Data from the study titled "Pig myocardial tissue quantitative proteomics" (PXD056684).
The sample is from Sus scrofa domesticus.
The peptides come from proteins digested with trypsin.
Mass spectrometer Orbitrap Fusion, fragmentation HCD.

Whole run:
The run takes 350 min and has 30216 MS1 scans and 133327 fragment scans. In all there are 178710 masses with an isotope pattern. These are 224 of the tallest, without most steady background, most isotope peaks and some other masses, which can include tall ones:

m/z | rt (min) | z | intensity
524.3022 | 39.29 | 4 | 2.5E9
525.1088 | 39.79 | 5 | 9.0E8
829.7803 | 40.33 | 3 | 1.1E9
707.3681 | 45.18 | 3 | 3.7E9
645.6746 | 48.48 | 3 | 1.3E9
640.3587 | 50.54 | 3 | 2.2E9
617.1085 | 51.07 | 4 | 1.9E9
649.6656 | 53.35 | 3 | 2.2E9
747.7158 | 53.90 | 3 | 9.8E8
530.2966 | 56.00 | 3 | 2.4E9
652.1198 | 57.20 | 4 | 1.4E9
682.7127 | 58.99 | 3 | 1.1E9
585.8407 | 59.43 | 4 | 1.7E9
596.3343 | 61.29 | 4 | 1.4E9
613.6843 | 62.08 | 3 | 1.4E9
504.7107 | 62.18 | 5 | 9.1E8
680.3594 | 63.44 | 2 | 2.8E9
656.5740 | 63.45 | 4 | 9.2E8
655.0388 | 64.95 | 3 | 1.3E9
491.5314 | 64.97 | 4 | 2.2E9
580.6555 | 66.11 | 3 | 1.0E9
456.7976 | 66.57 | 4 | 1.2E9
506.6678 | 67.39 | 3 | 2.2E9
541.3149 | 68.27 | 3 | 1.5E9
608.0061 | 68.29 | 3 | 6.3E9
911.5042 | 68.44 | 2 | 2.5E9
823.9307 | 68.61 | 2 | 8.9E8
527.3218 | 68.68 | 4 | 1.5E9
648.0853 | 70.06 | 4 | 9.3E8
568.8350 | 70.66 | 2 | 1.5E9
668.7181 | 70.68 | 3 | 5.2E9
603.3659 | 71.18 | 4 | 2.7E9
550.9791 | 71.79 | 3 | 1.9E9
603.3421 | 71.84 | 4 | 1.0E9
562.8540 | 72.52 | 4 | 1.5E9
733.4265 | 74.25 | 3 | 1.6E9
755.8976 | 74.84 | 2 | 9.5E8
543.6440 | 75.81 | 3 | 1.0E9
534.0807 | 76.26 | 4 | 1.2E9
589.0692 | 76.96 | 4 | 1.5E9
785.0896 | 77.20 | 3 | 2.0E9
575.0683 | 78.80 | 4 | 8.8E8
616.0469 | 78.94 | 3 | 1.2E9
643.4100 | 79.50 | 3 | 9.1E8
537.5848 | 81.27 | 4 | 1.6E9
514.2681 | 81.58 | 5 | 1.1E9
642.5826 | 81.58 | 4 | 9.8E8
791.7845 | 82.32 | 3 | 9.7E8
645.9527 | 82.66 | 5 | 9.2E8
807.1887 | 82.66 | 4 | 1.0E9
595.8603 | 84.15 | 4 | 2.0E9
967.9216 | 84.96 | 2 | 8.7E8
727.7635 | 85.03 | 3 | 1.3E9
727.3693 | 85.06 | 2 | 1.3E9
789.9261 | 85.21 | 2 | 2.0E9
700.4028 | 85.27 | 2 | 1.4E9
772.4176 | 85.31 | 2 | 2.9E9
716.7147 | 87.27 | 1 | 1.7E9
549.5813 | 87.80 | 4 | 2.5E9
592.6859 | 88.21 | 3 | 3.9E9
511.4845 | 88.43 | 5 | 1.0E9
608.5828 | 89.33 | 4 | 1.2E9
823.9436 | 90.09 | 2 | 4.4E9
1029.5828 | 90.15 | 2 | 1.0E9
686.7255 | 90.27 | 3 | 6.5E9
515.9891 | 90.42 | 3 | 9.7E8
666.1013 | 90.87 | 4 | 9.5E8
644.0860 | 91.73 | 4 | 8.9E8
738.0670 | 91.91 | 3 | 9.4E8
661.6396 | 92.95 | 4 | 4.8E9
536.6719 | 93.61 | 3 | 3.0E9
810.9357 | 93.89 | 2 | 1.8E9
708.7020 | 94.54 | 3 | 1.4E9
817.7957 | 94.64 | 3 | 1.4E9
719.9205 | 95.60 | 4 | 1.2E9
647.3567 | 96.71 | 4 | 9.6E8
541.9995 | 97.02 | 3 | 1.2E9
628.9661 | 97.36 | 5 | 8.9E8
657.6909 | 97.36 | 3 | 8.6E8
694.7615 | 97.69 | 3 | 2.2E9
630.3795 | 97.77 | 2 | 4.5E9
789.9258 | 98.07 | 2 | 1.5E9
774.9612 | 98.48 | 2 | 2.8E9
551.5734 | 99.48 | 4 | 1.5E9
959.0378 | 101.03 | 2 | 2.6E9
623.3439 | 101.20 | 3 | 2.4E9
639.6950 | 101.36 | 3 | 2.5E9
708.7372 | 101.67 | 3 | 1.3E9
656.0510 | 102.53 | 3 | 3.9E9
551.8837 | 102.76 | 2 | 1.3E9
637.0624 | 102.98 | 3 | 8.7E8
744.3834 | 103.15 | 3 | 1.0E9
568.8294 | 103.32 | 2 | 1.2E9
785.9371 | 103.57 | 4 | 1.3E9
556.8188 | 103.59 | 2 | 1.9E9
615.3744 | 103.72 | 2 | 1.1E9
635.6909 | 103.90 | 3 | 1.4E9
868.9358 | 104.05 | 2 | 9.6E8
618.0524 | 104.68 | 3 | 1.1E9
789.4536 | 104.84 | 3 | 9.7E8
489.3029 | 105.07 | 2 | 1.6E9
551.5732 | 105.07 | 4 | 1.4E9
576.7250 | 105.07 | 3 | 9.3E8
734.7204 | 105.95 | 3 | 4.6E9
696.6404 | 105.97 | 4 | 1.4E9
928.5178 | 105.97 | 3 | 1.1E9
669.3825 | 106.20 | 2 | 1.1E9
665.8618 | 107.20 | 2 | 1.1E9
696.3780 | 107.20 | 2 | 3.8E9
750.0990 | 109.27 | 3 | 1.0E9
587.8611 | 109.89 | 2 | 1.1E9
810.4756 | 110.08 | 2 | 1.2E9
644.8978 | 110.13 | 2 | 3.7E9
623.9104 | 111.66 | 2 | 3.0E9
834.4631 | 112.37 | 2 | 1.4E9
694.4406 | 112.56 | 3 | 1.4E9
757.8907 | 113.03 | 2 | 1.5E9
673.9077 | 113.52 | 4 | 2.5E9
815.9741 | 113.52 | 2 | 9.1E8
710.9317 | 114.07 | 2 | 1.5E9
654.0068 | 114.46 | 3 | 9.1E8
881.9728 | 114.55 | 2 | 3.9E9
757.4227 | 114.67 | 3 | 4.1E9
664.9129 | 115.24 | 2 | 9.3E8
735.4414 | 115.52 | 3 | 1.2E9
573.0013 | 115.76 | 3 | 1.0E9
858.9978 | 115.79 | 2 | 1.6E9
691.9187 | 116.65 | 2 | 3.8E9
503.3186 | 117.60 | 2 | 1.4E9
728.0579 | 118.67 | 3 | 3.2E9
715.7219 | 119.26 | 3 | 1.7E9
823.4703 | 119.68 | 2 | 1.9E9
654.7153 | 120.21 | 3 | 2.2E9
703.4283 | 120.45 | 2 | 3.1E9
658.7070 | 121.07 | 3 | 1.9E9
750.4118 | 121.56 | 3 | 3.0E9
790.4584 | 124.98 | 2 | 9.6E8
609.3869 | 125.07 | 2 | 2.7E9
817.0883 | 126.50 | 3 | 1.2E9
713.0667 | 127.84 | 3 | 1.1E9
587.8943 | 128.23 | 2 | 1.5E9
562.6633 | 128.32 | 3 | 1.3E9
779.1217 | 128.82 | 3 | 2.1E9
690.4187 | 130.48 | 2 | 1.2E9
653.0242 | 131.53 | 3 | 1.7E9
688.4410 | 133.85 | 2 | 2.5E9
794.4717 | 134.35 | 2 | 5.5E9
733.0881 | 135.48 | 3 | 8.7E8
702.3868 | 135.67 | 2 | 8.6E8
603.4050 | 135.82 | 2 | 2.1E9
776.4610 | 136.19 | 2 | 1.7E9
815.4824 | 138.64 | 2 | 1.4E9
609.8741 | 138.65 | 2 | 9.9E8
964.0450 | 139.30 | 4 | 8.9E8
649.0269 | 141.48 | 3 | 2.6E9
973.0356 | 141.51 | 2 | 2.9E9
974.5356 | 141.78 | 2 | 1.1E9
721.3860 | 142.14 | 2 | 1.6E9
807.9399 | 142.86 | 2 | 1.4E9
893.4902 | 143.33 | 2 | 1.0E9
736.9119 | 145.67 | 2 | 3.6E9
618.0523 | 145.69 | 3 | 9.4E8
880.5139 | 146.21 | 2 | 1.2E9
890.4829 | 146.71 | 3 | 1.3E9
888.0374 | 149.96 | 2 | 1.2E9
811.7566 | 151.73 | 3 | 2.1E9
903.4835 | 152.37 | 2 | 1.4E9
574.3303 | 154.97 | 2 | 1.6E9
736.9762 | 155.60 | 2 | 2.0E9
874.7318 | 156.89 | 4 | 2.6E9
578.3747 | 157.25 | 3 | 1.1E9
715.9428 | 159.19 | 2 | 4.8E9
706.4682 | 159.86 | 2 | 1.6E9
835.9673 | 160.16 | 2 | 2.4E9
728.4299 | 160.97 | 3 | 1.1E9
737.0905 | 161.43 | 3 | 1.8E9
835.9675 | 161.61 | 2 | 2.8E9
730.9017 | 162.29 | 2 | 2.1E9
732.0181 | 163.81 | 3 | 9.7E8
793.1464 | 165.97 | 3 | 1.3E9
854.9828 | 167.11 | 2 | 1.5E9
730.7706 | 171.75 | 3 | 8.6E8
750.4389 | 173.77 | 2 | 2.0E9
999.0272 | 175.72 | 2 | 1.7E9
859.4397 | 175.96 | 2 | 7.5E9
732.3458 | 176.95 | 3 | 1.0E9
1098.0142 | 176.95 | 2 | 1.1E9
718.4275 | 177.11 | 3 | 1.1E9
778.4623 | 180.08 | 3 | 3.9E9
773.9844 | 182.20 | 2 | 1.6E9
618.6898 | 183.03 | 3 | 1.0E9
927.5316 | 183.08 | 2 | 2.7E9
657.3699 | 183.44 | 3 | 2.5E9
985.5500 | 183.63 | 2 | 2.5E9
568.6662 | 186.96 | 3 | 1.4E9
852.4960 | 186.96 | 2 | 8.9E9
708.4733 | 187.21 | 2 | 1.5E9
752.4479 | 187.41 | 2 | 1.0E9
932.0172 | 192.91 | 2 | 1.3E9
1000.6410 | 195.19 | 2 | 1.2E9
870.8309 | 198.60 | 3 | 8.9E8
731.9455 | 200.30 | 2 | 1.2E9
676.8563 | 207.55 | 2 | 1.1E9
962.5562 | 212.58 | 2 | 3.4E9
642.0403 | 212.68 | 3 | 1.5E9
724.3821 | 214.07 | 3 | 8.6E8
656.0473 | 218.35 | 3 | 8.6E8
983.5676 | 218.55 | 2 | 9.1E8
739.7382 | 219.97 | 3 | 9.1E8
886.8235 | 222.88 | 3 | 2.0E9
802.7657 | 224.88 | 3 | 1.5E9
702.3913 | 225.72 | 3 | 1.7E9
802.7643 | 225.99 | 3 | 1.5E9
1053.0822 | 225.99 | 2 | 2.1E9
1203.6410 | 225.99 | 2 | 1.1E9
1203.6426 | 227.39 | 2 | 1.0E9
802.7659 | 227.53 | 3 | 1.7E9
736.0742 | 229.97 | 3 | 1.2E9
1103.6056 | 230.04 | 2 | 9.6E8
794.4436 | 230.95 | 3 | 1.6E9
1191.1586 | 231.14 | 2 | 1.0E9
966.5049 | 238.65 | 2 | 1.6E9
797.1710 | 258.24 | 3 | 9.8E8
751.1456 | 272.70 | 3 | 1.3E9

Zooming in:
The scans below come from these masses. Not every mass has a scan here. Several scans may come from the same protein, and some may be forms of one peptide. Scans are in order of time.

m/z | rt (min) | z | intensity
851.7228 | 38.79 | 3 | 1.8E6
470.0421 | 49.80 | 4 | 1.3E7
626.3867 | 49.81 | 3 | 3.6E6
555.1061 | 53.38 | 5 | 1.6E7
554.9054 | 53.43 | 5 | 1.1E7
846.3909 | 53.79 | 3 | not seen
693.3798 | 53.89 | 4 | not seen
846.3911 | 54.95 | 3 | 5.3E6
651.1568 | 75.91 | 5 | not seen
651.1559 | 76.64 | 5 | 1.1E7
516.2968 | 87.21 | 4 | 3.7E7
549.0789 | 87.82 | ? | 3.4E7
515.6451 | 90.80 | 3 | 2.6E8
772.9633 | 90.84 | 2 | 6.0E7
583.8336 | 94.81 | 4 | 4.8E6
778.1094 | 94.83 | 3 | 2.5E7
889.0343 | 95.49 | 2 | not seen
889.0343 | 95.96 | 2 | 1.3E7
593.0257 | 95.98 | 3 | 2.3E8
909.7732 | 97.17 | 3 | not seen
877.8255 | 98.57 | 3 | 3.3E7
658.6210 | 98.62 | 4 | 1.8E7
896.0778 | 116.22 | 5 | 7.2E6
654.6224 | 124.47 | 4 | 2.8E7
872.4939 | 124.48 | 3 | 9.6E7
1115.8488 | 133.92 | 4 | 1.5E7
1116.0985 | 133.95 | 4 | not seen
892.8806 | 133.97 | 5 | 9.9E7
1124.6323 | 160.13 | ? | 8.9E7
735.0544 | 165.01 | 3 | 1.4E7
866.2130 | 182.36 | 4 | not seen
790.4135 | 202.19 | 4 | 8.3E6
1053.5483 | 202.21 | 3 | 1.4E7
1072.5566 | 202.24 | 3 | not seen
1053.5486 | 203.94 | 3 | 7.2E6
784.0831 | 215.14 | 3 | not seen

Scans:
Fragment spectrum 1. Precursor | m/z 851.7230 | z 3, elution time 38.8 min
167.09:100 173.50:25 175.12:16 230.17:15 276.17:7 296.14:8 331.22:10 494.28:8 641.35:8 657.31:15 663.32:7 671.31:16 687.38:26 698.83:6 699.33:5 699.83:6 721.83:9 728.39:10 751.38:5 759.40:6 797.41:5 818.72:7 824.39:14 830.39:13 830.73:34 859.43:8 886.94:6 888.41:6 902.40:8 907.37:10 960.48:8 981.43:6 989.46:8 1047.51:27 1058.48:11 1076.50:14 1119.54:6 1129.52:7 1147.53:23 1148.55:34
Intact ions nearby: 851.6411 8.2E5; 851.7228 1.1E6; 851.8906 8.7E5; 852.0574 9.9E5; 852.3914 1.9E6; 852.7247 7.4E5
Peak assignments: 175.12 is y1 +R; 276.17 is y2 +T; 751.38 is y7; 331.22 is b1 +[+229.1629]-T; 494.28 is b2 +Y; 641.35 is b3 +F; 728.39 is b4 +S; 888.41 is b5 +C[+57.0215]; 989.46 is b6 +T; 1076.50 is b7 +S; 1147.53 is b8 +A; 671.31 is b9^2 +H[+57.0215]; 721.83 is b10^2 +T; 687.38 is y7-64; 859.43 is y9-64; 960.48 is y10-64; 1047.51 is y11-64; 1058.48 is b7-18; 1129.52 is b8-18; 1119.54 is a8; 830.39 is precursor-64^3; 230.17 is tag ion; 830.73 is precursor-64^3 isotope
Peptide call: [+229.1629]-TYFSC[+57.0215]TSAH[+57.0215]TSTGDGTAM[+15.9949]VTR [high, 90%]
Protein: Succinate dehydrogenase [ubiquinone] flavoprotein subunit, mitochondrial (SDHA, Q0QF01)

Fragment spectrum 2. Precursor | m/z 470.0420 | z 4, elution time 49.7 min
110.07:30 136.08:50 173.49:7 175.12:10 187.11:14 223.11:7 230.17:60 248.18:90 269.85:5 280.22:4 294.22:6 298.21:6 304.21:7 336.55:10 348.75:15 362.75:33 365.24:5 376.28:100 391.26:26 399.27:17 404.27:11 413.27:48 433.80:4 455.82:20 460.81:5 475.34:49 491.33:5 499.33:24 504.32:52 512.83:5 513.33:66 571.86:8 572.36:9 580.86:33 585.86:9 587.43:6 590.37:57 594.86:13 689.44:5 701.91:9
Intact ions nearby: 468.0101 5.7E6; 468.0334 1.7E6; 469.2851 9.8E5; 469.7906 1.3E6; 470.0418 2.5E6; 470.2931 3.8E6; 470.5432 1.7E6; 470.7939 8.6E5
Peak assignments: 376.28 is y1 +K[+229.1629]; 475.34 is y2 +V; 590.37 is y3 +D; 689.44 is y4 +V; 587.43 is b1 +[+229.1629]-K[+229.1629]; 294.22 is b1^2; 362.75 is b2^2 +H; 413.27 is b3^2 +T; 513.33 is b5^2 +LS; 594.86 is b6^2 +Y; 701.91 is b8^2 +VD; 572.36 is y3-18; 404.27 is b3-18^2; 460.81 is b4-18^2; 504.32 is b5-18^2; 585.86 is b6-18^2; 110.07 is imm H; 136.08 is imm Y; 230.17 is tag ion
Peptide call: [+229.1629]-K[+229.1629]HTLSYVDVK[+229.1629] [very high, 99%]
Protein: Succinate dehydrogenase [ubiquinone] flavoprotein subunit, mitochondrial (SDHA, Q0QF01)

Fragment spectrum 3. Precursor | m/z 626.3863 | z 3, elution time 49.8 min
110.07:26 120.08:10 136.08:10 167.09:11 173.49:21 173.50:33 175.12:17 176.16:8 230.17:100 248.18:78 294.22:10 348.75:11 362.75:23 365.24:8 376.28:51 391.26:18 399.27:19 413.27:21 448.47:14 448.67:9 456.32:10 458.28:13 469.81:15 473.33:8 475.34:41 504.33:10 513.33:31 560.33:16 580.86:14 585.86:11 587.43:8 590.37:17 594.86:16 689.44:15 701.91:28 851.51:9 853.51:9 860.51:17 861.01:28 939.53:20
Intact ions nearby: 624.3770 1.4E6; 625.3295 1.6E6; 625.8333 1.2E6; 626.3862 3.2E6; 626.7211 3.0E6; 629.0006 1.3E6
Same neutral mass as scan 2, in a different charge state and at about the same time. Recurring here: that scan's b3^2, b5^2, b6^2, b8^2, y1, y2, y3 and y4.
Peak assignments: 376.28 is y1 +K[+229.1629]; 475.34 is y2 +V; 590.37 is y3 +D; 689.44 is y4 +V; 939.53 is y6 +SY; 587.43 is b1 +[+229.1629]-K[+229.1629]; 294.22 is b1^2; 362.75 is b2^2 +H; 413.27 is b3^2 +T; 469.81 is b4^2 +L; 513.33 is b5^2 +S; 594.86 is b6^2 +Y; 701.91 is b8^2 +VD; 504.33 is b5-18^2; 585.86 is b6-18^2; 110.07 is imm H; 136.08 is imm Y; 230.17 is tag ion
Peptide call: [+229.1629]-K[+229.1629]HTLSYVDVK[+229.1629] [very high, 99%]
Protein: Succinate dehydrogenase [ubiquinone] flavoprotein subunit, mitochondrial (SDHA, Q0QF01)

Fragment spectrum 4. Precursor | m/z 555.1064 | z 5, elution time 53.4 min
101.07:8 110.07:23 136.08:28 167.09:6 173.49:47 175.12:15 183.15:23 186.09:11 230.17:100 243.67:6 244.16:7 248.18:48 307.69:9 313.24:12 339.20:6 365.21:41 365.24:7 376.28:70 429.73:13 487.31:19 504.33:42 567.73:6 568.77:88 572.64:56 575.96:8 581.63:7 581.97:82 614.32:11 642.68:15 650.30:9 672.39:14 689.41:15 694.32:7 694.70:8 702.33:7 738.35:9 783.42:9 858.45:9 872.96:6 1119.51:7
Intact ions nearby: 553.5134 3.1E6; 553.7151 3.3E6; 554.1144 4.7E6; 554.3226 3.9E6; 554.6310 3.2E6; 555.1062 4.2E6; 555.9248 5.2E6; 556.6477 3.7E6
Peak assignments: 376.28 is y1 +K[+229.1629]; 504.33 is y2 +Q; 689.41 is y4 +GQ; 307.69 is b3^2 +[+229.1629]-ERV; 365.21 is b4^2 +D; 858.45 is b5 +E; 429.73 is b5^2; 568.77 is b7^2 +YD; 650.30 is b8^2 +Y; 581.97 is b10^3 +SK[+229.1629]; 614.32 is b11^3 +P; 694.70 is b13^3 +IQ; 487.31 is y2-17; 244.16 is y2-17^2; 672.39 is y4-17; 1119.51 is b7-17; 186.09 is internal-QG; 339.20 is internal-PIQ; 101.07 is imm Q; 136.08 is imm Y; 230.17 is tag ion
Peptide call: [+229.1629]-ERVDEYDYSK[+229.1629]PIQGQQK[+229.1629] picked at isotope +1 [very high, 99%]
Protein: Succinate dehydrogenase [ubiquinone] flavoprotein subunit, mitochondrial (SDHA, Q0QF01)

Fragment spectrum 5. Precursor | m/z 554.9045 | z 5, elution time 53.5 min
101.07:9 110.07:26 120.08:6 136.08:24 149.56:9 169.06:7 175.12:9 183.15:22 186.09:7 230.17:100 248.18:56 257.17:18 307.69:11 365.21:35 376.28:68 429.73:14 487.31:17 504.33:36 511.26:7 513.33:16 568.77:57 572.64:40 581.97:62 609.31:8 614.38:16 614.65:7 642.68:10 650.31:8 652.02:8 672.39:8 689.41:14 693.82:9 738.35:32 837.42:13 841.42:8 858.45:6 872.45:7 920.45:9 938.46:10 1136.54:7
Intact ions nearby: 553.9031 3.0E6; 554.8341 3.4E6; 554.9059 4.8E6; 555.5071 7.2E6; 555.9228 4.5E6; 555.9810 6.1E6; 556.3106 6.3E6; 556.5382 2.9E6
Peak assignments: 376.28 is y1 +K[+229.1629]; 504.33 is y2 +Q; 689.41 is y4 +GQ; 614.38 is b3 +[+229.1629]-ERV; 307.69 is b3^2; 365.21 is b4^2 +D; 858.45 is b5 +E; 429.73 is b5^2; 511.26 is b6^2 +Y; 1136.54 is b7 +D; 568.77 is b7^2; 650.31 is b8^2 +Y; 693.82 is b9^2 +S; 872.45 is b10^2 +K[+229.1629]; 581.97 is b10^3; 652.02 is b12^3 +PI; 487.31 is y2-17; 672.39 is y4-17; 841.42 is b5-17; 186.09 is internal-QG; 101.07 is imm Q; 136.08 is imm Y; 230.17 is tag ion
Peptide call: [+229.1629]-ERVDEYDYSK[+229.1629]PIQGQQK[+229.1629] [very high, 99%]
Protein: Succinate dehydrogenase [ubiquinone] flavoprotein subunit, mitochondrial (SDHA, Q0QF01)
Likely co-fragmented peptide: [+229.1629]-ESYEVTLTHK[+229.1629] [z=3] - 513.33 is y2; 609.31 is b3; 738.35 is b4; 837.42 is b5; 938.46 is b6

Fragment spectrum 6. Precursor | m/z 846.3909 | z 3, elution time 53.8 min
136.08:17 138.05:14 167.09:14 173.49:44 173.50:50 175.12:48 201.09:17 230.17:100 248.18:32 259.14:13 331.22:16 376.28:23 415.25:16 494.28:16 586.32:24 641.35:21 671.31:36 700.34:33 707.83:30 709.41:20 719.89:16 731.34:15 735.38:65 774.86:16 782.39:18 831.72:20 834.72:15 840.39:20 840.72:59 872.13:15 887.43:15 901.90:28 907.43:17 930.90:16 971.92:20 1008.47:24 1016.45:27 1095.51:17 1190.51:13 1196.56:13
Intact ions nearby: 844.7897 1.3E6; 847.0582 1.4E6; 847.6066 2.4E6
Against scan 1, this peptide measures about 16.00 Da lighter. Recurring here: that scan's b1, b2, b3, b9^2 and y1. Shifted by that mass: scan 1's y7 to 735.38.
Peak assignments: 175.12 is y1 +R; 735.38 is y7; 907.43 is y9 +GD; 1008.47 is y10 +T; 1095.51 is y11 +S; 1196.56 is y12 +T; 731.34 is y14^2 +AH[+57.0215]; 774.86 is y15^2 +S; 331.22 is b1 +[+229.1629]-T; 494.28 is b2 +Y; 641.35 is b3 +F; 671.31 is b9^2; 901.90 is b14^2; 1016.45 is b17^2 +GTA; 259.14 is y2-17; 971.92 is b16-18^2; 840.39 is precursor-18^3; 840.72 is precursor-17^3; 136.08 is imm Y; 230.17 is tag ion
Peptide call: [+229.1629]-TYFSC[+57.0215]TSAH[+57.0215]TSTGDGTAMVTR [moderate, 70%]
Protein: Succinate dehydrogenase [ubiquinone] flavoprotein subunit, mitochondrial (SDHA, Q0QF01), if the peptide is right

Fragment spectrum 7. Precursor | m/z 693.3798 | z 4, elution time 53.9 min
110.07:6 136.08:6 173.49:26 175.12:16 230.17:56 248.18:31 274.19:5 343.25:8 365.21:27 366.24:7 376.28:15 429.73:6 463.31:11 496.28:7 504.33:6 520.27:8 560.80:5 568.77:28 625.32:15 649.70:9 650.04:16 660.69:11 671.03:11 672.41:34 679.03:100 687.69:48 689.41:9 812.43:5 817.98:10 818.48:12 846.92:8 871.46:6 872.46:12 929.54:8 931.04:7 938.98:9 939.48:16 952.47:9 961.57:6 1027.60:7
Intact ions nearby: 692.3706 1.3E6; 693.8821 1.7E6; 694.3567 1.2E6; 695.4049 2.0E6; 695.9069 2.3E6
The same neutral mass as scan 5, in a different charge state and at about the same time. The peaks in common include scan 5's b4^2, b5^2, b7^2, b10^2, y1, y2 and y4.
Peak assignments: 376.28 is y1 +K[+229.1629]; 504.33 is y2 +Q; 689.41 is y4 +GQ; 1027.60 is y7 +PIQ; 817.98 is y10^2 +YSK[+229.1629]; 365.21 is b4^2; 429.73 is b5^2 +E; 568.77 is b7^2 +YD; 872.46 is b10^2 +YSK[+229.1629]; 136.08 is imm Y; 230.17 is tag ion; 818.48 is y10^2 isotope
Peptide call: [+229.1629]-ERVDEYDYSK[+229.1629]PIQGQQK[+229.1629] [high, 90%]
Protein: Succinate dehydrogenase [ubiquinone] flavoprotein subunit, mitochondrial (SDHA, Q0QF01)

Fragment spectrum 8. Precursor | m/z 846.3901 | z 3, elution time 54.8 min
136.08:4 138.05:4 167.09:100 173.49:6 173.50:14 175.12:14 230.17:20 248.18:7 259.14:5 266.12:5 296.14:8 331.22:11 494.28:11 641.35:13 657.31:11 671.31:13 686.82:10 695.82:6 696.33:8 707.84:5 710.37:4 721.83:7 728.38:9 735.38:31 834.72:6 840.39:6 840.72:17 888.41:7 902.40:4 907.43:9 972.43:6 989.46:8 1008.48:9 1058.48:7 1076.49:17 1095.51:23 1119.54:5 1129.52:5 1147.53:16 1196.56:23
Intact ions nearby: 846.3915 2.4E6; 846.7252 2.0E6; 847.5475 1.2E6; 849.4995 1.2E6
Compared with scan 1, this peptide measures about 16.00 Da lighter. Shared peaks include that scan's b4, b5, b6, b7, b8, b9^2, b10^2 and y1. Shifted by that mass: that scan's y7 to 735.38.
Peak assignments: 175.12 is y1 +R; 735.38 is y7; 907.43 is y9 +GD; 1008.48 is y10 +T; 1095.51 is y11 +S; 1196.56 is y12 +T; 695.82 is y13^2 +H[+57.0215]; 331.22 is b1 +[+229.1629]-T; 494.28 is b2 +Y; 641.35 is b3 +F; 728.38 is b4 +S; 888.41 is b5 +C[+57.0215]; 989.46 is b6 +T; 1076.49 is b7 +S; 1147.53 is b8 +A; 671.31 is b9^2 +H[+57.0215]; 721.83 is b10^2 +T; 259.14 is y2-17; 686.82 is y13-18^2; 710.37 is b4-18; 1058.48 is b7-18; 1129.52 is b8-18; 1119.54 is a8; 840.39 is precursor-18^3; 840.72 is precursor-17^3; 266.12 is internal-AH[+57.0215]; 296.14 is internal-H[+57.0215]T; 136.08 is imm Y; 230.17 is tag ion; 696.33 is y13^2 isotope
Peptide call: [+229.1629]-TYFSC[+57.0215]TSAH[+57.0215]TSTGDGTAMVTR [high, 90%]
Protein: Succinate dehydrogenase [ubiquinone] flavoprotein subunit, mitochondrial (SDHA, Q0QF01)

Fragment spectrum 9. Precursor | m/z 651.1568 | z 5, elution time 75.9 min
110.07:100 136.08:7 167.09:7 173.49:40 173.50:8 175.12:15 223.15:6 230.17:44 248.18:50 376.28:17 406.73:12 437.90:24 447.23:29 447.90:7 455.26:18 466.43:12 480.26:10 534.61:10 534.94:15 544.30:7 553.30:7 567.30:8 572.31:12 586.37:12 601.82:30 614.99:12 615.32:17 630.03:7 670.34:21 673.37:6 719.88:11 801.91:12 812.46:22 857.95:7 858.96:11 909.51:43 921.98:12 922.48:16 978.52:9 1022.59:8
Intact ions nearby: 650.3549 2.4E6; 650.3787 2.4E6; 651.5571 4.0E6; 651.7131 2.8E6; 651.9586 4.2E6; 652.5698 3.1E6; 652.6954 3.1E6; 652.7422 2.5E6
Peak assignments: 175.12 is y1 +R; 586.37 is y5; 812.46 is y7 +PE; 406.73 is y7^2; 909.51 is y8 +P; 455.26 is y8^2; 1022.59 is y9 +L; 544.30 is b6^2; 601.82 is b7^2 +D; 670.34 is b8^2 +H; 719.88 is b9^2 +V; 480.26 is b9^3; 534.61 is b10^3 +Y; 857.95 is b11^2 +L; 572.31 is b11^3; 921.98 is b12^2 +Q; 614.99 is b12^3; 978.52 is b13^2 +L; 110.07 is imm H; 136.08 is imm Y; 230.17 is tag ion; 534.94 is b10^3 isotope; 615.32 is b12^3 isotope; 922.48 is b12^2 isotope
Peptide call: [+229.1629]-GC[+57.0215]GPEK[+229.1629]DHVYLQLHHLPPEQLAVR [very high, 99%]
Protein: Succinate dehydrogenase [ubiquinone] flavoprotein subunit, mitochondrial (SDHA, Q0QF01)

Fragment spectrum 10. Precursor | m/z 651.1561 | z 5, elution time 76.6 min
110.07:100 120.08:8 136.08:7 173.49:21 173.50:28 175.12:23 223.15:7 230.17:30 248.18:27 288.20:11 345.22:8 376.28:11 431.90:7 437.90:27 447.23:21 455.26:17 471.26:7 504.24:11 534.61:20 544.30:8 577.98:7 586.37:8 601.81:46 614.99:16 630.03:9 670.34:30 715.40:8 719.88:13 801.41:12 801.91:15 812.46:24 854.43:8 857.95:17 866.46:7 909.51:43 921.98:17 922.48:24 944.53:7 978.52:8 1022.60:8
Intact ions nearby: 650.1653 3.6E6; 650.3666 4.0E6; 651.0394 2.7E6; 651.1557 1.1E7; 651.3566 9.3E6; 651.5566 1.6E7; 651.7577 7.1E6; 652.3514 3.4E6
The same precursor as scan 9. Shared peaks include scan 9's b12^3, b13^2, y1, y5, y7, y8, y8^2 and y9.
Peak assignments: 175.12 is y1 +R; 345.22 is y3 +AV; 586.37 is y5 +QL; 715.40 is y6 +E; 812.46 is y7 +P; 909.51 is y8 +P; 455.26 is y8^2; 1022.60 is y9 +L; 504.24 is b3 +[+229.1629]-GC[+57.0215]G; 544.30 is b6^2 +PEK[+229.1629]; 601.81 is b7^2 +D; 670.34 is b8^2 +H; 447.23 is b8^3; 719.88 is b9^2 +V; 801.41 is b10^2 +Y; 534.61 is b10^3; 857.95 is b11^2 +L; 921.98 is b12^2 +Q; 614.99 is b12^3; 978.52 is b13^2 +L; 110.07 is imm H; 136.08 is imm Y; 230.17 is tag ion; 801.91 is b10^2 isotope; 922.48 is b12^2 isotope
Peptide call: [+229.1629]-GC[+57.0215]GPEK[+229.1629]DHVYLQLHHLPPEQLAVR [very high, 99%]
Protein: Succinate dehydrogenase [ubiquinone] flavoprotein subunit, mitochondrial (SDHA, Q0QF01)

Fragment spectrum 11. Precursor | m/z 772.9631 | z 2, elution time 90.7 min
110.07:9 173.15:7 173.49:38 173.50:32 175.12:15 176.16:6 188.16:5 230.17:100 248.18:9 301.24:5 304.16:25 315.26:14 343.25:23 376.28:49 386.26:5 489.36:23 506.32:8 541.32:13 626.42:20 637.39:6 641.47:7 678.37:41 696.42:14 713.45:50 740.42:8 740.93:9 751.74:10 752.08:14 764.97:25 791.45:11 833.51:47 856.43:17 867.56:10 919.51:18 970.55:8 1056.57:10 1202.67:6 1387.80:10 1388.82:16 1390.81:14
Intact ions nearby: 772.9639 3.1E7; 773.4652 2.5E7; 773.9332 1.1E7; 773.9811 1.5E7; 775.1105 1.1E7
Peak assignments: 376.28 is y1 +K[+229.1629]; 489.36 is y2 +L; 626.42 is y3 +H; 867.56 is y5 +LQ; 1202.67 is y8 +YGD; 343.25 is b1 +[+229.1629]-L; 506.32 is b2 +Y; 678.37 is b4 +GD; 791.45 is b5 +L; 919.51 is b6 +Q; 1056.57 is b7 +H; 315.26 is a1; 110.07 is imm H; 230.17 is tag ion
Peptide call: [+229.1629]-LYGDLQHLK[+229.1629] [very high, 99%]
Protein: Succinate dehydrogenase [ubiquinone] flavoprotein subunit, mitochondrial (SDHA, Q0QF01)

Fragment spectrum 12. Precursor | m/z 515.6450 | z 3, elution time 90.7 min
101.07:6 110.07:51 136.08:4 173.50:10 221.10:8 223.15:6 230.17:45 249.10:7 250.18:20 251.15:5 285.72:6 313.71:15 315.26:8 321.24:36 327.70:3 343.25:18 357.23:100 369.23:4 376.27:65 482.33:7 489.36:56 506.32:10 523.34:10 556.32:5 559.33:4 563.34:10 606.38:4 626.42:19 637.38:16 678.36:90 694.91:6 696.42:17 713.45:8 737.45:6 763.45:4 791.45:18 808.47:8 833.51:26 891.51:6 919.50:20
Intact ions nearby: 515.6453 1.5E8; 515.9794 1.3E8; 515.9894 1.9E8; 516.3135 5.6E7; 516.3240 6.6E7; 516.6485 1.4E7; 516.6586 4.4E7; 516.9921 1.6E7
Same neutral mass as scan 11, at another charge and at about the same time. Shared peaks include that scan's b1, b2, b4, b5, b6, y1, y2 and y3.
Peak assignments: 376.27 is y1 +K[+229.1629]; 489.36 is y2 +L; 626.42 is y3 +H; 313.71 is y3^2; 343.25 is b1 +[+229.1629]-L; 506.32 is b2 +Y; 563.34 is b3 +G; 678.36 is b4 +D; 791.45 is b5 +L; 919.50 is b6 +Q; 737.45 is y4-17; 369.23 is y4-17^2; 315.26 is a1; 763.45 is a5; 891.51 is a6; 223.15 is internal-HL-28; 251.15 is internal-HL; 101.07 is imm Q; 110.07 is imm H; 136.08 is imm Y; 230.17 is tag ion
Peptide call: [+229.1629]-LYGDLQHLK[+229.1629] [very high, 99%]
Protein: Succinate dehydrogenase [ubiquinone] flavoprotein subunit, mitochondrial (SDHA, Q0QF01)

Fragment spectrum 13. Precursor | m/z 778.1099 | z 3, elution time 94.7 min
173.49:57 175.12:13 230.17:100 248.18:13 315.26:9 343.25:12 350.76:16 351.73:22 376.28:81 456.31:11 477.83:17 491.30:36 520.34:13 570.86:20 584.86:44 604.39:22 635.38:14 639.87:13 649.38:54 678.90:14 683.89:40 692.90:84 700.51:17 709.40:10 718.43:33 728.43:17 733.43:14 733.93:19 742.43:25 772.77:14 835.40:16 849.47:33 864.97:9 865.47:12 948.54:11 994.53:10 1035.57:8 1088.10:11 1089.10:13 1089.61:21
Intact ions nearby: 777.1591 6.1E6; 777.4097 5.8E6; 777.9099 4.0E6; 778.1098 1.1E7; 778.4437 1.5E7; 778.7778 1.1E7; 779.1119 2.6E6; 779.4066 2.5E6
Peak assignments: 376.28 is y1 +K[+229.1629]; 491.30 is y2 +D; 604.39 is y3 +L; 718.43 is y4 +N; 849.47 is y5 +M; 948.54 is y6 +V; 1035.57 is y7 +S; 343.25 is b1 +[+229.1629]-I; 700.51 is b2 +K[+229.1629]; 350.76 is b2^2; 456.31 is b4^2 +PN; 520.34 is b6^2 +AG; 584.86 is b7^2 +E; 649.38 is b8^2 +E; 692.90 is b9^2 +S; 742.43 is b10^2 +V; 864.97 is b12^2 +MN; 683.89 is b9-18^2; 733.43 is b10-18^2; 315.26 is a1; 230.17 is tag ion; 733.93 is b10-18^2 isotope; 865.47 is b12^2 isotope
Peptide call: [+229.1629]-IK[+229.1629]PNAGEESVMNLDK[+229.1629] [very high, 99%]
Protein: Succinate dehydrogenase [ubiquinone] flavoprotein subunit, mitochondrial (SDHA, Q0QF01)

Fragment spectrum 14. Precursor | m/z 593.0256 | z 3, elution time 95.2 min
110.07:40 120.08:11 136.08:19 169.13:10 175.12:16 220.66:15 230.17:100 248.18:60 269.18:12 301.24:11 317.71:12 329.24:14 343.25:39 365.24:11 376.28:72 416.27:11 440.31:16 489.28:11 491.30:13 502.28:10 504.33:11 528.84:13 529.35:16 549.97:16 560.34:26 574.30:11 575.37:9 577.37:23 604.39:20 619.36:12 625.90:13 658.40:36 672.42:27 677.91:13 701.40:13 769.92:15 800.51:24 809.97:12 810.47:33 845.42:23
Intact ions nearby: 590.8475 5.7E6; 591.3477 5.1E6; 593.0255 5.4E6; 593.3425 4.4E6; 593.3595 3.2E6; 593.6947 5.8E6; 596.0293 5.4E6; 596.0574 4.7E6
Peak assignments: 376.28 is y1 +K[+229.1629]; 491.30 is y2 +D; 604.39 is y3 +I; 800.51 is y5 +PV; 560.34 is y7^2 +YR; 329.24 is b1 +[+229.1629]-V; 416.27 is b2 +S; 529.35 is b3 +L; 658.40 is b4 +E; 489.28 is b6^2 +YR; 701.40 is b10^2; 301.24 is a1; 136.08 is imm Y; 230.17 is tag ion
Peptide call: [+229.1629]-VSLEYRPVIDK[+229.1629] [very high, 99%]
Protein: Succinate dehydrogenase [ubiquinone] flavoprotein subunit, mitochondrial (SDHA, Q0QF01)

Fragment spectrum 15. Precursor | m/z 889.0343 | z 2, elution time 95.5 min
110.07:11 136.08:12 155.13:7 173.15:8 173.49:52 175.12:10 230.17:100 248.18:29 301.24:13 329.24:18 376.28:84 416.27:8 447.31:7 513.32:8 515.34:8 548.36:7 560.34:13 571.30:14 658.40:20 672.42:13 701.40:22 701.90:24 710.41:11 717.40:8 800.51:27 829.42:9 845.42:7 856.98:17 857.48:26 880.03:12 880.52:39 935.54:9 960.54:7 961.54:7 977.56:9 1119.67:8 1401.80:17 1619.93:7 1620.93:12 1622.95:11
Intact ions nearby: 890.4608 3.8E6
Same neutral mass as scan 14, at another charge and at about the same time. Recurring here: scan 14's b1, b2, b4, b10^2, y1, y5 and y7^2.
Peak assignments: 376.28 is y1 +K[+229.1629]; 800.51 is y5; 1119.67 is y7 +YR; 560.34 is y7^2; 329.24 is b1 +[+229.1629]-V; 416.27 is b2 +S; 658.40 is b4 +LE; 977.56 is b6 +YR; 1401.80 is b10; 701.40 is b10^2; 960.54 is b6-17; 301.24 is a1; 880.03 is precursor-18^2; 880.52 is precursor-17^2; 136.08 is imm Y; 230.17 is tag ion; 701.90 is b10^2 isotope; 961.54 is b6-17 isotope
Peptide call: [+229.1629]-VSLEYRPVIDK[+229.1629] [very high, 99%]
Protein: Succinate dehydrogenase [ubiquinone] flavoprotein subunit, mitochondrial (SDHA, Q0QF01)

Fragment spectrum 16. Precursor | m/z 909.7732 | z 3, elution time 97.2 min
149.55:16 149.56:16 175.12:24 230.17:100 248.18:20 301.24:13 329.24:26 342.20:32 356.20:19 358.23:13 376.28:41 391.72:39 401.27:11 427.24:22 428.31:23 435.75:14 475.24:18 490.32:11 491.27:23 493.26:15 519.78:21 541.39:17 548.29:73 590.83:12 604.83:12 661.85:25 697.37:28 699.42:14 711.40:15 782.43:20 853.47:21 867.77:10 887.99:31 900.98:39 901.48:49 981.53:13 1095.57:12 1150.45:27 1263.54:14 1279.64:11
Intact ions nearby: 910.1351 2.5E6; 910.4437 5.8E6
Peak assignments: 175.12 is y1 +R; 475.24 is y3 +NW; 1150.45 is y9; 1263.54 is y10 +L; 711.40 is b4; 356.20 is b4^2; 782.43 is b5 +A; 391.72 is b5^2; 853.47 is b6 +A; 427.24 is b6^2; 981.53 is b7 +Q; 491.27 is b7^2; 519.78 is b8^2 +G; 1095.57 is b9 +G; 548.29 is b9^2; 604.83 is b10^2 +I; 661.85 is b11^2 +N; 697.37 is b12^2 +A; 230.17 is tag ion
Peptide call: [+229.1629]-SH[+57.0215]TVAAQGGINAALGNMEEDNWR [moderate, 70%]
Protein: Succinate dehydrogenase [ubiquinone] flavoprotein subunit, mitochondrial (SDHA, Q0QF01), if the peptide is right

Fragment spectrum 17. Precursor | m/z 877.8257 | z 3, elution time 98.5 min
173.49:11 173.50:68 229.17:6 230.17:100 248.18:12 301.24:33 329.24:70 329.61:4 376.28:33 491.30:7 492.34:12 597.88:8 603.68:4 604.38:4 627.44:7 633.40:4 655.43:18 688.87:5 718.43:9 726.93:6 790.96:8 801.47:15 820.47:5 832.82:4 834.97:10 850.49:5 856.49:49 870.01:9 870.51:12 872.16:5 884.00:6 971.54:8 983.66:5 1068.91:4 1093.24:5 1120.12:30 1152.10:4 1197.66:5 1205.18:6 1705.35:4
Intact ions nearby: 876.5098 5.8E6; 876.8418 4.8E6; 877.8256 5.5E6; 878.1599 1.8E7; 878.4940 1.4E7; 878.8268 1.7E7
Against scan 13, the neutral mass is about 299.15 Da heavier. Shared peaks include that scan's y1, y2, y3 and y4.
Peak assignments: 376.28 is y1 +K[+229.1629]; 491.30 is y2 +D; 604.38 is y3 +L; 718.43 is y4 +N; 1152.10 is y17^2; 329.24 is b1 +[+229.1629]-V; 983.66 is b5; 492.34 is b5^2; 597.88 is b7^2 +PN; 633.40 is b8^2 +A; 790.96 is b11^2 +GEE; 884.00 is b13^2 +SV; 801.47 is y5-64; 1120.12 is y17-64^2; 301.24 is a1; 856.49 is precursor-64^3; 872.16 is precursor-17^3; 655.43 is internal-PSIK[+229.1629]; 230.17 is tag ion
Peptide call: [+229.1629]-VPSIK[+229.1629]PNAGEESVM[+15.9949]NLDK[+229.1629] [very high, 99%]
Protein: Succinate dehydrogenase [ubiquinone] flavoprotein subunit, mitochondrial (SDHA, Q0QF01)

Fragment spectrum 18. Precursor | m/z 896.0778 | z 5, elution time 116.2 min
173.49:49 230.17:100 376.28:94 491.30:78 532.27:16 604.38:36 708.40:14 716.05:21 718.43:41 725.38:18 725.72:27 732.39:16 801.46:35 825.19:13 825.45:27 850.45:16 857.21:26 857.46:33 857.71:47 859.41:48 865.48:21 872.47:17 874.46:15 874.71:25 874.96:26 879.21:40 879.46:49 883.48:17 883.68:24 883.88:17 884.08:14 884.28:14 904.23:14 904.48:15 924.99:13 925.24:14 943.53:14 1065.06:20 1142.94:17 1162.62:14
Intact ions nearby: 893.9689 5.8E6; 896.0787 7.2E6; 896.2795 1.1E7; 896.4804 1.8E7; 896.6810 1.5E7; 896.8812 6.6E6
Relative to scan 17, the neutral mass is about 1844.90 Da heavier. Shared peaks include scan 17's y1, y2, y3 and y4.
Peak assignments: 376.28 is y1 +K[+229.1629]; 491.30 is y2 +D; 604.38 is y3 +L; 718.43 is y4 +N; 532.27 is b3 +[+229.1629]-AC[+57.0215]A; 732.39 is b5 +LS; 859.41 is b14^2; 725.38 is b16^3 +K[+229.1629]V; 943.53 is b20^3; 801.46 is y5-64; 230.17 is tag ion; 725.72 is b16^3 isotope
Peptide call: [+229.1629]-AC[+57.0215]ALSIAESC[+57.0215]RPGDK[+229.1629]VPSIK[+229.1629]PNAGEESVM[+15.9949]NLDK[+229.1629] [high, 90%]
Protein: Succinate dehydrogenase [ubiquinone] flavoprotein subunit, mitochondrial (SDHA, Q0QF01)

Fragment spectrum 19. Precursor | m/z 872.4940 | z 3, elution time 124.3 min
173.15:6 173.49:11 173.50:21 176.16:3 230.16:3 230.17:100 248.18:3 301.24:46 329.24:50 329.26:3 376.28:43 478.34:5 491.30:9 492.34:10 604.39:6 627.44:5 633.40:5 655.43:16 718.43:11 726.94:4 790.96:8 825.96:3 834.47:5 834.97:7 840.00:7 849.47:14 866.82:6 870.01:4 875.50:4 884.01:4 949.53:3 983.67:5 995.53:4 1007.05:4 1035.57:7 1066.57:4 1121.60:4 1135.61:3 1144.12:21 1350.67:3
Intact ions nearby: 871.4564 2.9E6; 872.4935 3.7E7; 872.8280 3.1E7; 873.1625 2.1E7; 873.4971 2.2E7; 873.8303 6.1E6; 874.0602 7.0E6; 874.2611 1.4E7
Against scan 17, this peptide measures about 16.00 Da lighter. Recurring here: that scan's b5^2, b8^2, b11^2, b13^2, y1, y2, y3 and y4. Shifted by that mass, divided by the ion's charge: scan 17's y17^2 to 1144.12.
Peak assignments: 376.28 is y1 +K[+229.1629]; 491.30 is y2 +D; 604.39 is y3 +L; 718.43 is y4 +N; 849.47 is y5 +M; 1035.57 is y7 +SV; 1350.67 is y10 +GEE; 995.53 is y14^2; 1144.12 is y17^2 +PSI; 329.24 is b1 +[+229.1629]-V; 983.67 is b5; 492.34 is b5^2; 633.40 is b8^2 +PNA; 790.96 is b11^2 +GEE; 834.47 is b12^2 +S; 884.01 is b13^2 +V; 949.53 is b14^2 +M; 1135.61 is y17-17^2; 825.96 is b12-17^2; 875.50 is b13-17^2; 301.24 is a1; 866.82 is precursor-17^3; 655.43 is internal-PSIK[+229.1629]; 230.17 is tag ion; 834.97 is b12^2 isotope
Peptide call: [+229.1629]-VPSIK[+229.1629]PNAGEESVMNLDK[+229.1629] [very high, 99%]
Protein: Succinate dehydrogenase [ubiquinone] flavoprotein subunit, mitochondrial (SDHA, Q0QF01)

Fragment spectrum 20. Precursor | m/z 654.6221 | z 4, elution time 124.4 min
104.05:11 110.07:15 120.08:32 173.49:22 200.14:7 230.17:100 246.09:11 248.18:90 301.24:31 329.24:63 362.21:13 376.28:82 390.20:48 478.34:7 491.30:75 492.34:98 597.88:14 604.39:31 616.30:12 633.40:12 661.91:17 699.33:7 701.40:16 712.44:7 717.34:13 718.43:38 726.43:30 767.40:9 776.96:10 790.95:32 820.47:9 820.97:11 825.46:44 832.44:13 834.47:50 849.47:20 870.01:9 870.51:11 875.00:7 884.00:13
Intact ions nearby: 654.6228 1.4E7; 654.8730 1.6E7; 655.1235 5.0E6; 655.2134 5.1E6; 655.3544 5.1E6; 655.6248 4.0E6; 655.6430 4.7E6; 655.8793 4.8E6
Same neutral mass as scan 19, at another charge and at about the same time. The peaks in common include that scan's b11^2, b12^2, b13^2, y1, y2, y3, y4 and y5.
Peak assignments: 376.28 is y1 +K[+229.1629]; 491.30 is y2 +D; 604.39 is y3 +L; 718.43 is y4 +N; 849.47 is y5 +M; 329.24 is b1 +[+229.1629]-V; 492.34 is b5^2; 597.88 is b7^2 +PN; 633.40 is b8^2 +A; 661.91 is b9^2 +G; 726.43 is b10^2 +E; 790.95 is b11^2 +E; 834.47 is b12^2 +S; 884.00 is b13^2 +V; 701.40 is y4-17; 832.44 is y5-17; 825.46 is b12-18^2; 875.00 is b13-18^2; 301.24 is a1; 246.09 is internal-MN; 104.05 is imm M; 230.17 is tag ion
Peptide call: [+229.1629]-VPSIK[+229.1629]PNAGEESVMNLDK[+229.1629] [very high, 99%]
Protein: Succinate dehydrogenase [ubiquinone] flavoprotein subunit, mitochondrial (SDHA, Q0QF01)

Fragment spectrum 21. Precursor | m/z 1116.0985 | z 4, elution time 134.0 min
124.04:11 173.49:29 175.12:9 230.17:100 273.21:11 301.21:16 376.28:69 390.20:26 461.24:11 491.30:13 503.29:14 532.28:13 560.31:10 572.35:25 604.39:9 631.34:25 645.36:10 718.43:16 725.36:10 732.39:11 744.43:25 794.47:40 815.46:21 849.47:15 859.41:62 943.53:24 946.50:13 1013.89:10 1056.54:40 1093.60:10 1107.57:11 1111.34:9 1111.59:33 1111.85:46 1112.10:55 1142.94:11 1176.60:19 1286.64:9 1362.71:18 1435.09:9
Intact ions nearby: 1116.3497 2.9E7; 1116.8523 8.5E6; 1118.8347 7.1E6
Peak assignments: 376.28 is y1 +K[+229.1629]; 491.30 is y2 +D; 604.39 is y3 +L; 718.43 is y4 +N; 849.47 is y5 +M; 301.21 is b1 +[+229.1629]-A; 461.24 is b2 +C[+57.0215]; 532.28 is b3 +A; 645.36 is b4 +L; 732.39 is b5 +S; 859.41 is b14^2; 943.53 is b20^3; 1013.89 is b22^3 +PN; 273.21 is a1; 1111.34 is precursor-18^4; 1111.59 is precursor-17^4; 230.17 is tag ion; 1111.85 is precursor-17^4 isotope; 1112.10 is precursor-17^4 2nd isotope
Peptide call: [+229.1629]-AC[+57.0215]ALSIAESC[+57.0215]RPGDK[+229.1629]VPSIK[+229.1629]PNAGEESVMNLDK[+229.1629] picked at isotope +1 [high, 85%]
Protein: Succinate dehydrogenase [ubiquinone] flavoprotein subunit, mitochondrial (SDHA, Q0QF01)

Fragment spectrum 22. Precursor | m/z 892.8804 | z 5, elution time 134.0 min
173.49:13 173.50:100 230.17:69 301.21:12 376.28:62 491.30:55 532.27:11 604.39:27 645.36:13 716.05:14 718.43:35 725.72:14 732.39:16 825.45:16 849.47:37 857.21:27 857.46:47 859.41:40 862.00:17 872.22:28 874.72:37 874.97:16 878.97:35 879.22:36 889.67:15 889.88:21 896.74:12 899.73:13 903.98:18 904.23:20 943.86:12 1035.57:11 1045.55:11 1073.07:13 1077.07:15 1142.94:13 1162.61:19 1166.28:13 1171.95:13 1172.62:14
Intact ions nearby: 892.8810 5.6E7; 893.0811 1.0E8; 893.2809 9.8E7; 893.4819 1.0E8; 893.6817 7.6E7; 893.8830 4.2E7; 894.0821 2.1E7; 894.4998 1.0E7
Relative to scan 18, this peptide measures about 15.99 Da lighter. Recurring here: scan 18's b3, b5, b14^2, y1, y2, y3 and y4.
Peak assignments: 376.28 is y1 +K[+229.1629]; 491.30 is y2 +D; 604.39 is y3 +L; 718.43 is y4 +N; 849.47 is y5 +M; 1035.57 is y7 +SV; 301.21 is b1 +[+229.1629]-A; 532.27 is b3 +C[+57.0215]A; 645.36 is b4 +L; 732.39 is b5 +S; 1045.55 is b8 +IAE; 859.41 is b14^2; 230.17 is tag ion
Peptide call: [+229.1629]-AC[+57.0215]ALSIAESC[+57.0215]RPGDK[+229.1629]VPSIK[+229.1629]PNAGEESVMNLDK[+229.1629] [high, 90%]
Protein: Succinate dehydrogenase [ubiquinone] flavoprotein subunit, mitochondrial (SDHA, Q0QF01)

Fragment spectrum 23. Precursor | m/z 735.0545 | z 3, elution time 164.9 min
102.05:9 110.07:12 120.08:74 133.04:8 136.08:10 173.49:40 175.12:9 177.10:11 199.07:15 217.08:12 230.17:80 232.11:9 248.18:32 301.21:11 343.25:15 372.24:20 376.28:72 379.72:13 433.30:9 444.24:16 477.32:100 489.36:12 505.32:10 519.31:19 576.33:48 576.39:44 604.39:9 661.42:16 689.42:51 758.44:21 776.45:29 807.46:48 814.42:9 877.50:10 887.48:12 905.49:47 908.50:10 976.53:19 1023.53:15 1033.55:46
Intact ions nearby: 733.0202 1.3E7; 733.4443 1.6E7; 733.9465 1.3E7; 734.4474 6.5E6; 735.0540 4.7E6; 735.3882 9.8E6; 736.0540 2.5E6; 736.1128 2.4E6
Peak assignments: 376.28 is y1 +K[+229.1629]; 477.32 is y2 +T; 576.39 is y3 +V; 807.46 is y5 +AC[+57.0215]; 908.50 is y6 +T; 1023.53 is y7 +N[+0.9840]; 301.21 is b1 +[+229.1629]-A; 372.24 is b2 +A; 519.31 is b3 +F; 576.33 is b4 +G; 689.42 is b5 +L; 776.45 is b6 +S; 905.49 is b7 +E; 976.53 is b8 +A; 1033.55 is b9 +G; 758.44 is b6-18; 887.48 is b7-18; 661.42 is a5; 877.50 is a7; 199.07 is internal-SE-18; 217.08 is internal-SE; 102.05 is imm E; 120.08 is imm F; 133.04 is imm C(cam); 230.17 is tag ion
Peptide call: [+229.1629]-AAFGLSEAGFN[+0.9840]TAC[+57.0215]VTK[+229.1629] [very high, 98%]
Protein: Succinate dehydrogenase [ubiquinone] flavoprotein subunit, mitochondrial (SDHA, Q0QF01)

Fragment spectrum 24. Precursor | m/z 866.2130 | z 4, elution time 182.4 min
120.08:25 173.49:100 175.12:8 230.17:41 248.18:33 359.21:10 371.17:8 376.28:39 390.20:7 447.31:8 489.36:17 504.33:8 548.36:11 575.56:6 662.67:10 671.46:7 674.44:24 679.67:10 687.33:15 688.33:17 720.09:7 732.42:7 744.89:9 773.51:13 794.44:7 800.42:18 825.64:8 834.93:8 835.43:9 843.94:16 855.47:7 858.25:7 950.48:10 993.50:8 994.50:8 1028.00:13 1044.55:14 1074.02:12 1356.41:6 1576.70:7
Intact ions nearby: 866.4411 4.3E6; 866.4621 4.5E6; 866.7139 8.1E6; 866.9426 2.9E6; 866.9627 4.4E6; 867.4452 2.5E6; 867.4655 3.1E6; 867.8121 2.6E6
Peak assignments: 376.28 is y1 +K[+229.1629]; 489.36 is y2 +L; 674.44 is y4 +GQ; 773.51 is y5 +V; 744.89 is b11^2; 843.94 is b13^2 +PT; 993.50 is b16^2 +PDS; 662.67 is b16^3; 834.93 is b13-18^2; 835.43 is b13-17^2; 230.17 is tag ion
Peptide call: [+229.1629]-IQHSITAQDHQPTPDSC[+57.0215]IISMVVGQLK[+229.1629] [high, 90%]
Protein: Nuclear transport factor 2 (NUTF2, A0A8D0IEK3)

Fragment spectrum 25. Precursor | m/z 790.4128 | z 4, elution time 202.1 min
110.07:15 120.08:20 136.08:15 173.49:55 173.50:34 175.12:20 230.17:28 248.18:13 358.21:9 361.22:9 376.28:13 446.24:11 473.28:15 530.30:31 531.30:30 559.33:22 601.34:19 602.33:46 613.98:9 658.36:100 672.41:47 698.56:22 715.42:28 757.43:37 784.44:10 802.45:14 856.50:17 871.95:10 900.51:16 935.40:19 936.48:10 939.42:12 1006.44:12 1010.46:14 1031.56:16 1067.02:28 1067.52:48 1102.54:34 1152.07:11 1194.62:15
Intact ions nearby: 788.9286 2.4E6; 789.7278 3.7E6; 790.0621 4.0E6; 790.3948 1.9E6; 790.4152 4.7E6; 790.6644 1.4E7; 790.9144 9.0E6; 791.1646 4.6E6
Peak assignments: 175.12 is y1 +R; 473.28 is y5; 530.30 is y6 +G; 601.34 is y7 +A; 658.36 is y8 +G; 757.43 is y9 +V; 856.50 is y10 +V; 531.30 is b3 +[+229.1629]-VSD; 602.33 is b4 +A; 715.42 is b5 +I; 802.45 is b6 +S; 1031.56 is b8 +TQ; 1194.62 is b9 +Y; 1067.02 is b17^2; 1102.54 is b18^2 +A; 1152.07 is b19^2 +V; 784.44 is b6-18; 110.07 is imm H; 120.08 is imm F; 136.08 is imm Y; 230.17 is tag ion; 1067.52 is b17^2 isotope
Peptide call: [+229.1629]-VSDAISTQYPVVDHEFDAVVVGAGGAGLR [very high, 99%]
Protein: Succinate dehydrogenase [ubiquinone] flavoprotein subunit, mitochondrial (SDHA, Q0QF01)

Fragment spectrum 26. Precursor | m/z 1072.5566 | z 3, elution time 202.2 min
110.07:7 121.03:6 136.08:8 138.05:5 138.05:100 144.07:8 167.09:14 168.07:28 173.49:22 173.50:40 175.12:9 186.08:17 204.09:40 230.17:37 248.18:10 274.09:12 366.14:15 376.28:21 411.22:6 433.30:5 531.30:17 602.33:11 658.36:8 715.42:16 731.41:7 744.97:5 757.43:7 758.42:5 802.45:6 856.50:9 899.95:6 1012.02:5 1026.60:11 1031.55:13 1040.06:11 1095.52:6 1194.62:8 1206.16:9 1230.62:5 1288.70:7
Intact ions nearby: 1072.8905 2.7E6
Peak assignments: 175.12 is y1 +R; 658.36 is y8; 757.43 is y9 +V; 856.50 is y10 +V; 1026.60 is y12 +AV; 1288.70 is y14 +FD; 531.30 is b3 +[+229.1629]-VSD; 602.33 is b4 +A; 715.42 is b5 +I; 802.45 is b6 +S; 1031.55 is b8 +TQ; 1194.62 is b9 +Y; 899.95 is b14^2; 1095.52 is b17^2 +EFD; 411.22 is internal-PVVD; 110.07 is imm H; 136.08 is imm Y; 230.17 is tag ion
Peptide call: [+229.1629]-VSDAISTQYPVVDH[+57.0215]EFDAVVVGAGGAGLR [very low, 35%]
Protein: Succinate dehydrogenase [ubiquinone] flavoprotein subunit, mitochondrial (SDHA, Q0QF01), if the peptide is right

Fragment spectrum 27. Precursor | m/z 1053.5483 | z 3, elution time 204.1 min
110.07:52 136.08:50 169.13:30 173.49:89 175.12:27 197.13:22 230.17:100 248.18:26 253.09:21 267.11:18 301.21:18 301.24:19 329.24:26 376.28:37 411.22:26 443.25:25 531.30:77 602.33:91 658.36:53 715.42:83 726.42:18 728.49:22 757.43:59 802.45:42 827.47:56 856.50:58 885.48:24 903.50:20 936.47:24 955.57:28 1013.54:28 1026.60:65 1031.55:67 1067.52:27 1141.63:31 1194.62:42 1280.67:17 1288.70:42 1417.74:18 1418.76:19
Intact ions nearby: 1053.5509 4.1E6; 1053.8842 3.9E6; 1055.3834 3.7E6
Same neutral mass as scan 25, at another charge, but 2 min later. The peaks in common include that scan's b5, b6, b8, b9, y1, y8, y9 and y10.
Peak assignments: 175.12 is y1 +R; 658.36 is y8; 757.43 is y9 +V; 856.50 is y10 +V; 955.57 is y11 +V; 1026.60 is y12 +A; 1141.63 is y13 +D; 1288.70 is y14 +F; 1417.74 is y15 +E; 329.24 is b1 +[+229.1629]-V; 531.30 is b3 +SD; 602.33 is b4 +A; 715.42 is b5 +I; 802.45 is b6 +S; 903.50 is b7 +T; 1031.55 is b8 +Q; 1194.62 is b9 +Y; 885.48 is b7-18; 1013.54 is b8-18; 301.24 is a1; 169.13 is internal-PV-28; 197.13 is internal-PV; 253.09 is internal-DH; 267.11 is internal-HE; 411.22 is internal-PVVD; 110.07 is imm H; 136.08 is imm Y; 230.17 is tag ion
Peptide call: [+229.1629]-VSDAISTQYPVVDHEFDAVVVGAGGAGLR [very high, 99%]
Protein: Succinate dehydrogenase [ubiquinone] flavoprotein subunit, mitochondrial (SDHA, Q0QF01)

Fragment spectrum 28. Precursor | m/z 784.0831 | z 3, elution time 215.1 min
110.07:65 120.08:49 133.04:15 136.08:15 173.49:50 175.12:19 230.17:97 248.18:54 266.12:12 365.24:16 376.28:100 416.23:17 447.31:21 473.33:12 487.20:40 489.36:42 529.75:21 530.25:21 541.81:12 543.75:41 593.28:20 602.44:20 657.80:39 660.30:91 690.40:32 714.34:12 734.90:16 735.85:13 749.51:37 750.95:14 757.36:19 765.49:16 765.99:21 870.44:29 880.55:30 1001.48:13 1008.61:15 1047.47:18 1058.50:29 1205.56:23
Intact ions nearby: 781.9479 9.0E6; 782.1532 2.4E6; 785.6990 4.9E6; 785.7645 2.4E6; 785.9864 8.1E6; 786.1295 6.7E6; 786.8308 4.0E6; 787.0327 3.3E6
Peak assignments: 376.28 is y1 +K[+229.1629]; 489.36 is y2 +L; 602.44 is y3 +L; 749.51 is y4 +F; 880.55 is y5 +M; 1008.61 is y6 +Q; 416.23 is b2 +[+229.1629]-AD; 660.30 is b4 +ED; 757.36 is b5 +P; 870.44 is b6 +I; 1001.48 is b7 +M; 1058.50 is b8 +G; 1205.56 is b9 +F; 735.85 is b11^2 +HQ; 266.12 is internal-HQ; 110.07 is imm H; 120.08 is imm F; 230.17 is tag ion
Peptide call: [+229.1629]-ADEDPIMGFHQMFLLK[+229.1629] [very high, 99%]
Protein: Nuclear transport factor 2 (NUTF2, A0A8D0IEK3)

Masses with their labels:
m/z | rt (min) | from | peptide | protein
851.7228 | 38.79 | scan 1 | [+229.1629]-TYFSC[+57.0215]TSAH[+57.0215]TSTGDGTAM[+15.9949]VTR | SDHA
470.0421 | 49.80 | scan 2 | [+229.1629]-K[+229.1629]HTLSYVDVK[+229.1629] | SDHA
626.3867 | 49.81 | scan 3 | [+229.1629]-K[+229.1629]HTLSYVDVK[+229.1629] | SDHA
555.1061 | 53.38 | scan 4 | [+229.1629]-ERVDEYDYSK[+229.1629]PIQGQQK[+229.1629] picked at isotope +1 | SDHA
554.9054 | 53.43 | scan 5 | [+229.1629]-ERVDEYDYSK[+229.1629]PIQGQQK[+229.1629] | SDHA
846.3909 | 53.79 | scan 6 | [+229.1629]-TYFSC[+57.0215]TSAH[+57.0215]TSTGDGTAMVTR (uncertain) | SDHA, if the peptide is right
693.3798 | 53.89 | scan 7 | [+229.1629]-ERVDEYDYSK[+229.1629]PIQGQQK[+229.1629] | SDHA
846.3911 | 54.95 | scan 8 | [+229.1629]-TYFSC[+57.0215]TSAH[+57.0215]TSTGDGTAMVTR | SDHA
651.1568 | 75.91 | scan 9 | [+229.1629]-GC[+57.0215]GPEK[+229.1629]DHVYLQLHHLPPEQLAVR | SDHA
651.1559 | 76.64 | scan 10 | [+229.1629]-GC[+57.0215]GPEK[+229.1629]DHVYLQLHHLPPEQLAVR | SDHA
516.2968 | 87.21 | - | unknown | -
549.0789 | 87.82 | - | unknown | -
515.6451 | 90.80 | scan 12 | [+229.1629]-LYGDLQHLK[+229.1629] | SDHA
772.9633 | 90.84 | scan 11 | [+229.1629]-LYGDLQHLK[+229.1629] | SDHA
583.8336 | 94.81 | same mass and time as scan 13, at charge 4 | [+229.1629]-IK[+229.1629]PNAGEESVMNLDK[+229.1629] | SDHA
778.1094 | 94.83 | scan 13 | [+229.1629]-IK[+229.1629]PNAGEESVMNLDK[+229.1629] | SDHA
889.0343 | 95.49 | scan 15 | [+229.1629]-VSLEYRPVIDK[+229.1629] | SDHA
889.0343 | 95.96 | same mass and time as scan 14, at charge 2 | [+229.1629]-VSLEYRPVIDK[+229.1629] | SDHA
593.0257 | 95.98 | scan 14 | [+229.1629]-VSLEYRPVIDK[+229.1629] | SDHA
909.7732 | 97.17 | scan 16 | [+229.1629]-SH[+57.0215]TVAAQGGINAALGNMEEDNWR (uncertain) | SDHA, if the peptide is right
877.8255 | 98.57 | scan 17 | [+229.1629]-VPSIK[+229.1629]PNAGEESVM[+15.9949]NLDK[+229.1629] | SDHA
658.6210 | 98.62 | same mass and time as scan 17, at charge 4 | [+229.1629]-VPSIK[+229.1629]PNAGEESVM[+15.9949]NLDK[+229.1629] | SDHA
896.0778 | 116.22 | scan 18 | [+229.1629]-AC[+57.0215]ALSIAESC[+57.0215]RPGDK[+229.1629]VPSIK[+229.1629]PNAGEESVM[+15.9949]NLDK[+229.1629] | SDHA
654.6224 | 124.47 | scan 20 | [+229.1629]-VPSIK[+229.1629]PNAGEESVMNLDK[+229.1629] | SDHA
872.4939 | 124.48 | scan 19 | [+229.1629]-VPSIK[+229.1629]PNAGEESVMNLDK[+229.1629] | SDHA
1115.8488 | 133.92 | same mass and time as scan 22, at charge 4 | [+229.1629]-AC[+57.0215]ALSIAESC[+57.0215]RPGDK[+229.1629]VPSIK[+229.1629]PNAGEESVMNLDK[+229.1629] | SDHA
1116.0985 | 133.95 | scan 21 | [+229.1629]-AC[+57.0215]ALSIAESC[+57.0215]RPGDK[+229.1629]VPSIK[+229.1629]PNAGEESVMNLDK[+229.1629] picked at isotope +1 | SDHA
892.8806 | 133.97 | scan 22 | [+229.1629]-AC[+57.0215]ALSIAESC[+57.0215]RPGDK[+229.1629]VPSIK[+229.1629]PNAGEESVMNLDK[+229.1629] | SDHA
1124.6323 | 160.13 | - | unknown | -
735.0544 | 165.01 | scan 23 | [+229.1629]-AAFGLSEAGFN[+0.9840]TAC[+57.0215]VTK[+229.1629] | SDHA
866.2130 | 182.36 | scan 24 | [+229.1629]-IQHSITAQDHQPTPDSC[+57.0215]IISMVVGQLK[+229.1629] | NUTF2
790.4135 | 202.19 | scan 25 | [+229.1629]-VSDAISTQYPVVDHEFDAVVVGAGGAGLR | SDHA
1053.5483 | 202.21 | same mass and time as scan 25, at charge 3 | [+229.1629]-VSDAISTQYPVVDHEFDAVVVGAGGAGLR | SDHA
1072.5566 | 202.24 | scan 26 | [+229.1629]-VSDAISTQYPVVDH[+57.0215]EFDAVVVGAGGAGLR (only a guess) | SDHA, if the peptide is right
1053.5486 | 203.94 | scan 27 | [+229.1629]-VSDAISTQYPVVDHEFDAVVVGAGGAGLR | SDHA
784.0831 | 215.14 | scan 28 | [+229.1629]-ADEDPIMGFHQMFLLK[+229.1629] | NUTF2

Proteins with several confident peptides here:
- Scans 1, 2, 3, 4, 5, 7, 8, 9, 10, 11, 12, 13, 14, 15, 17, 18, 19, 20, 21, 22, 23, 25 and 27: 11 peptides of Succinate dehydrogenase [ubiquinone] flavoprotein subunit, mitochondrial (SDHA, Q0QF01). These scans cover residues 47-92, 262-282, 356-379, 466-498, 542-550, 599-615, 624-633 and 637-647 of its 664 residues. Scans 6, 16 and 26 may belong here too.
- Scans 24 and 28: 2 peptides of Nuclear transport factor 2 (NUTF2, A0A8D0IEK3). These scans cover residues 64-106 of its 127 residues.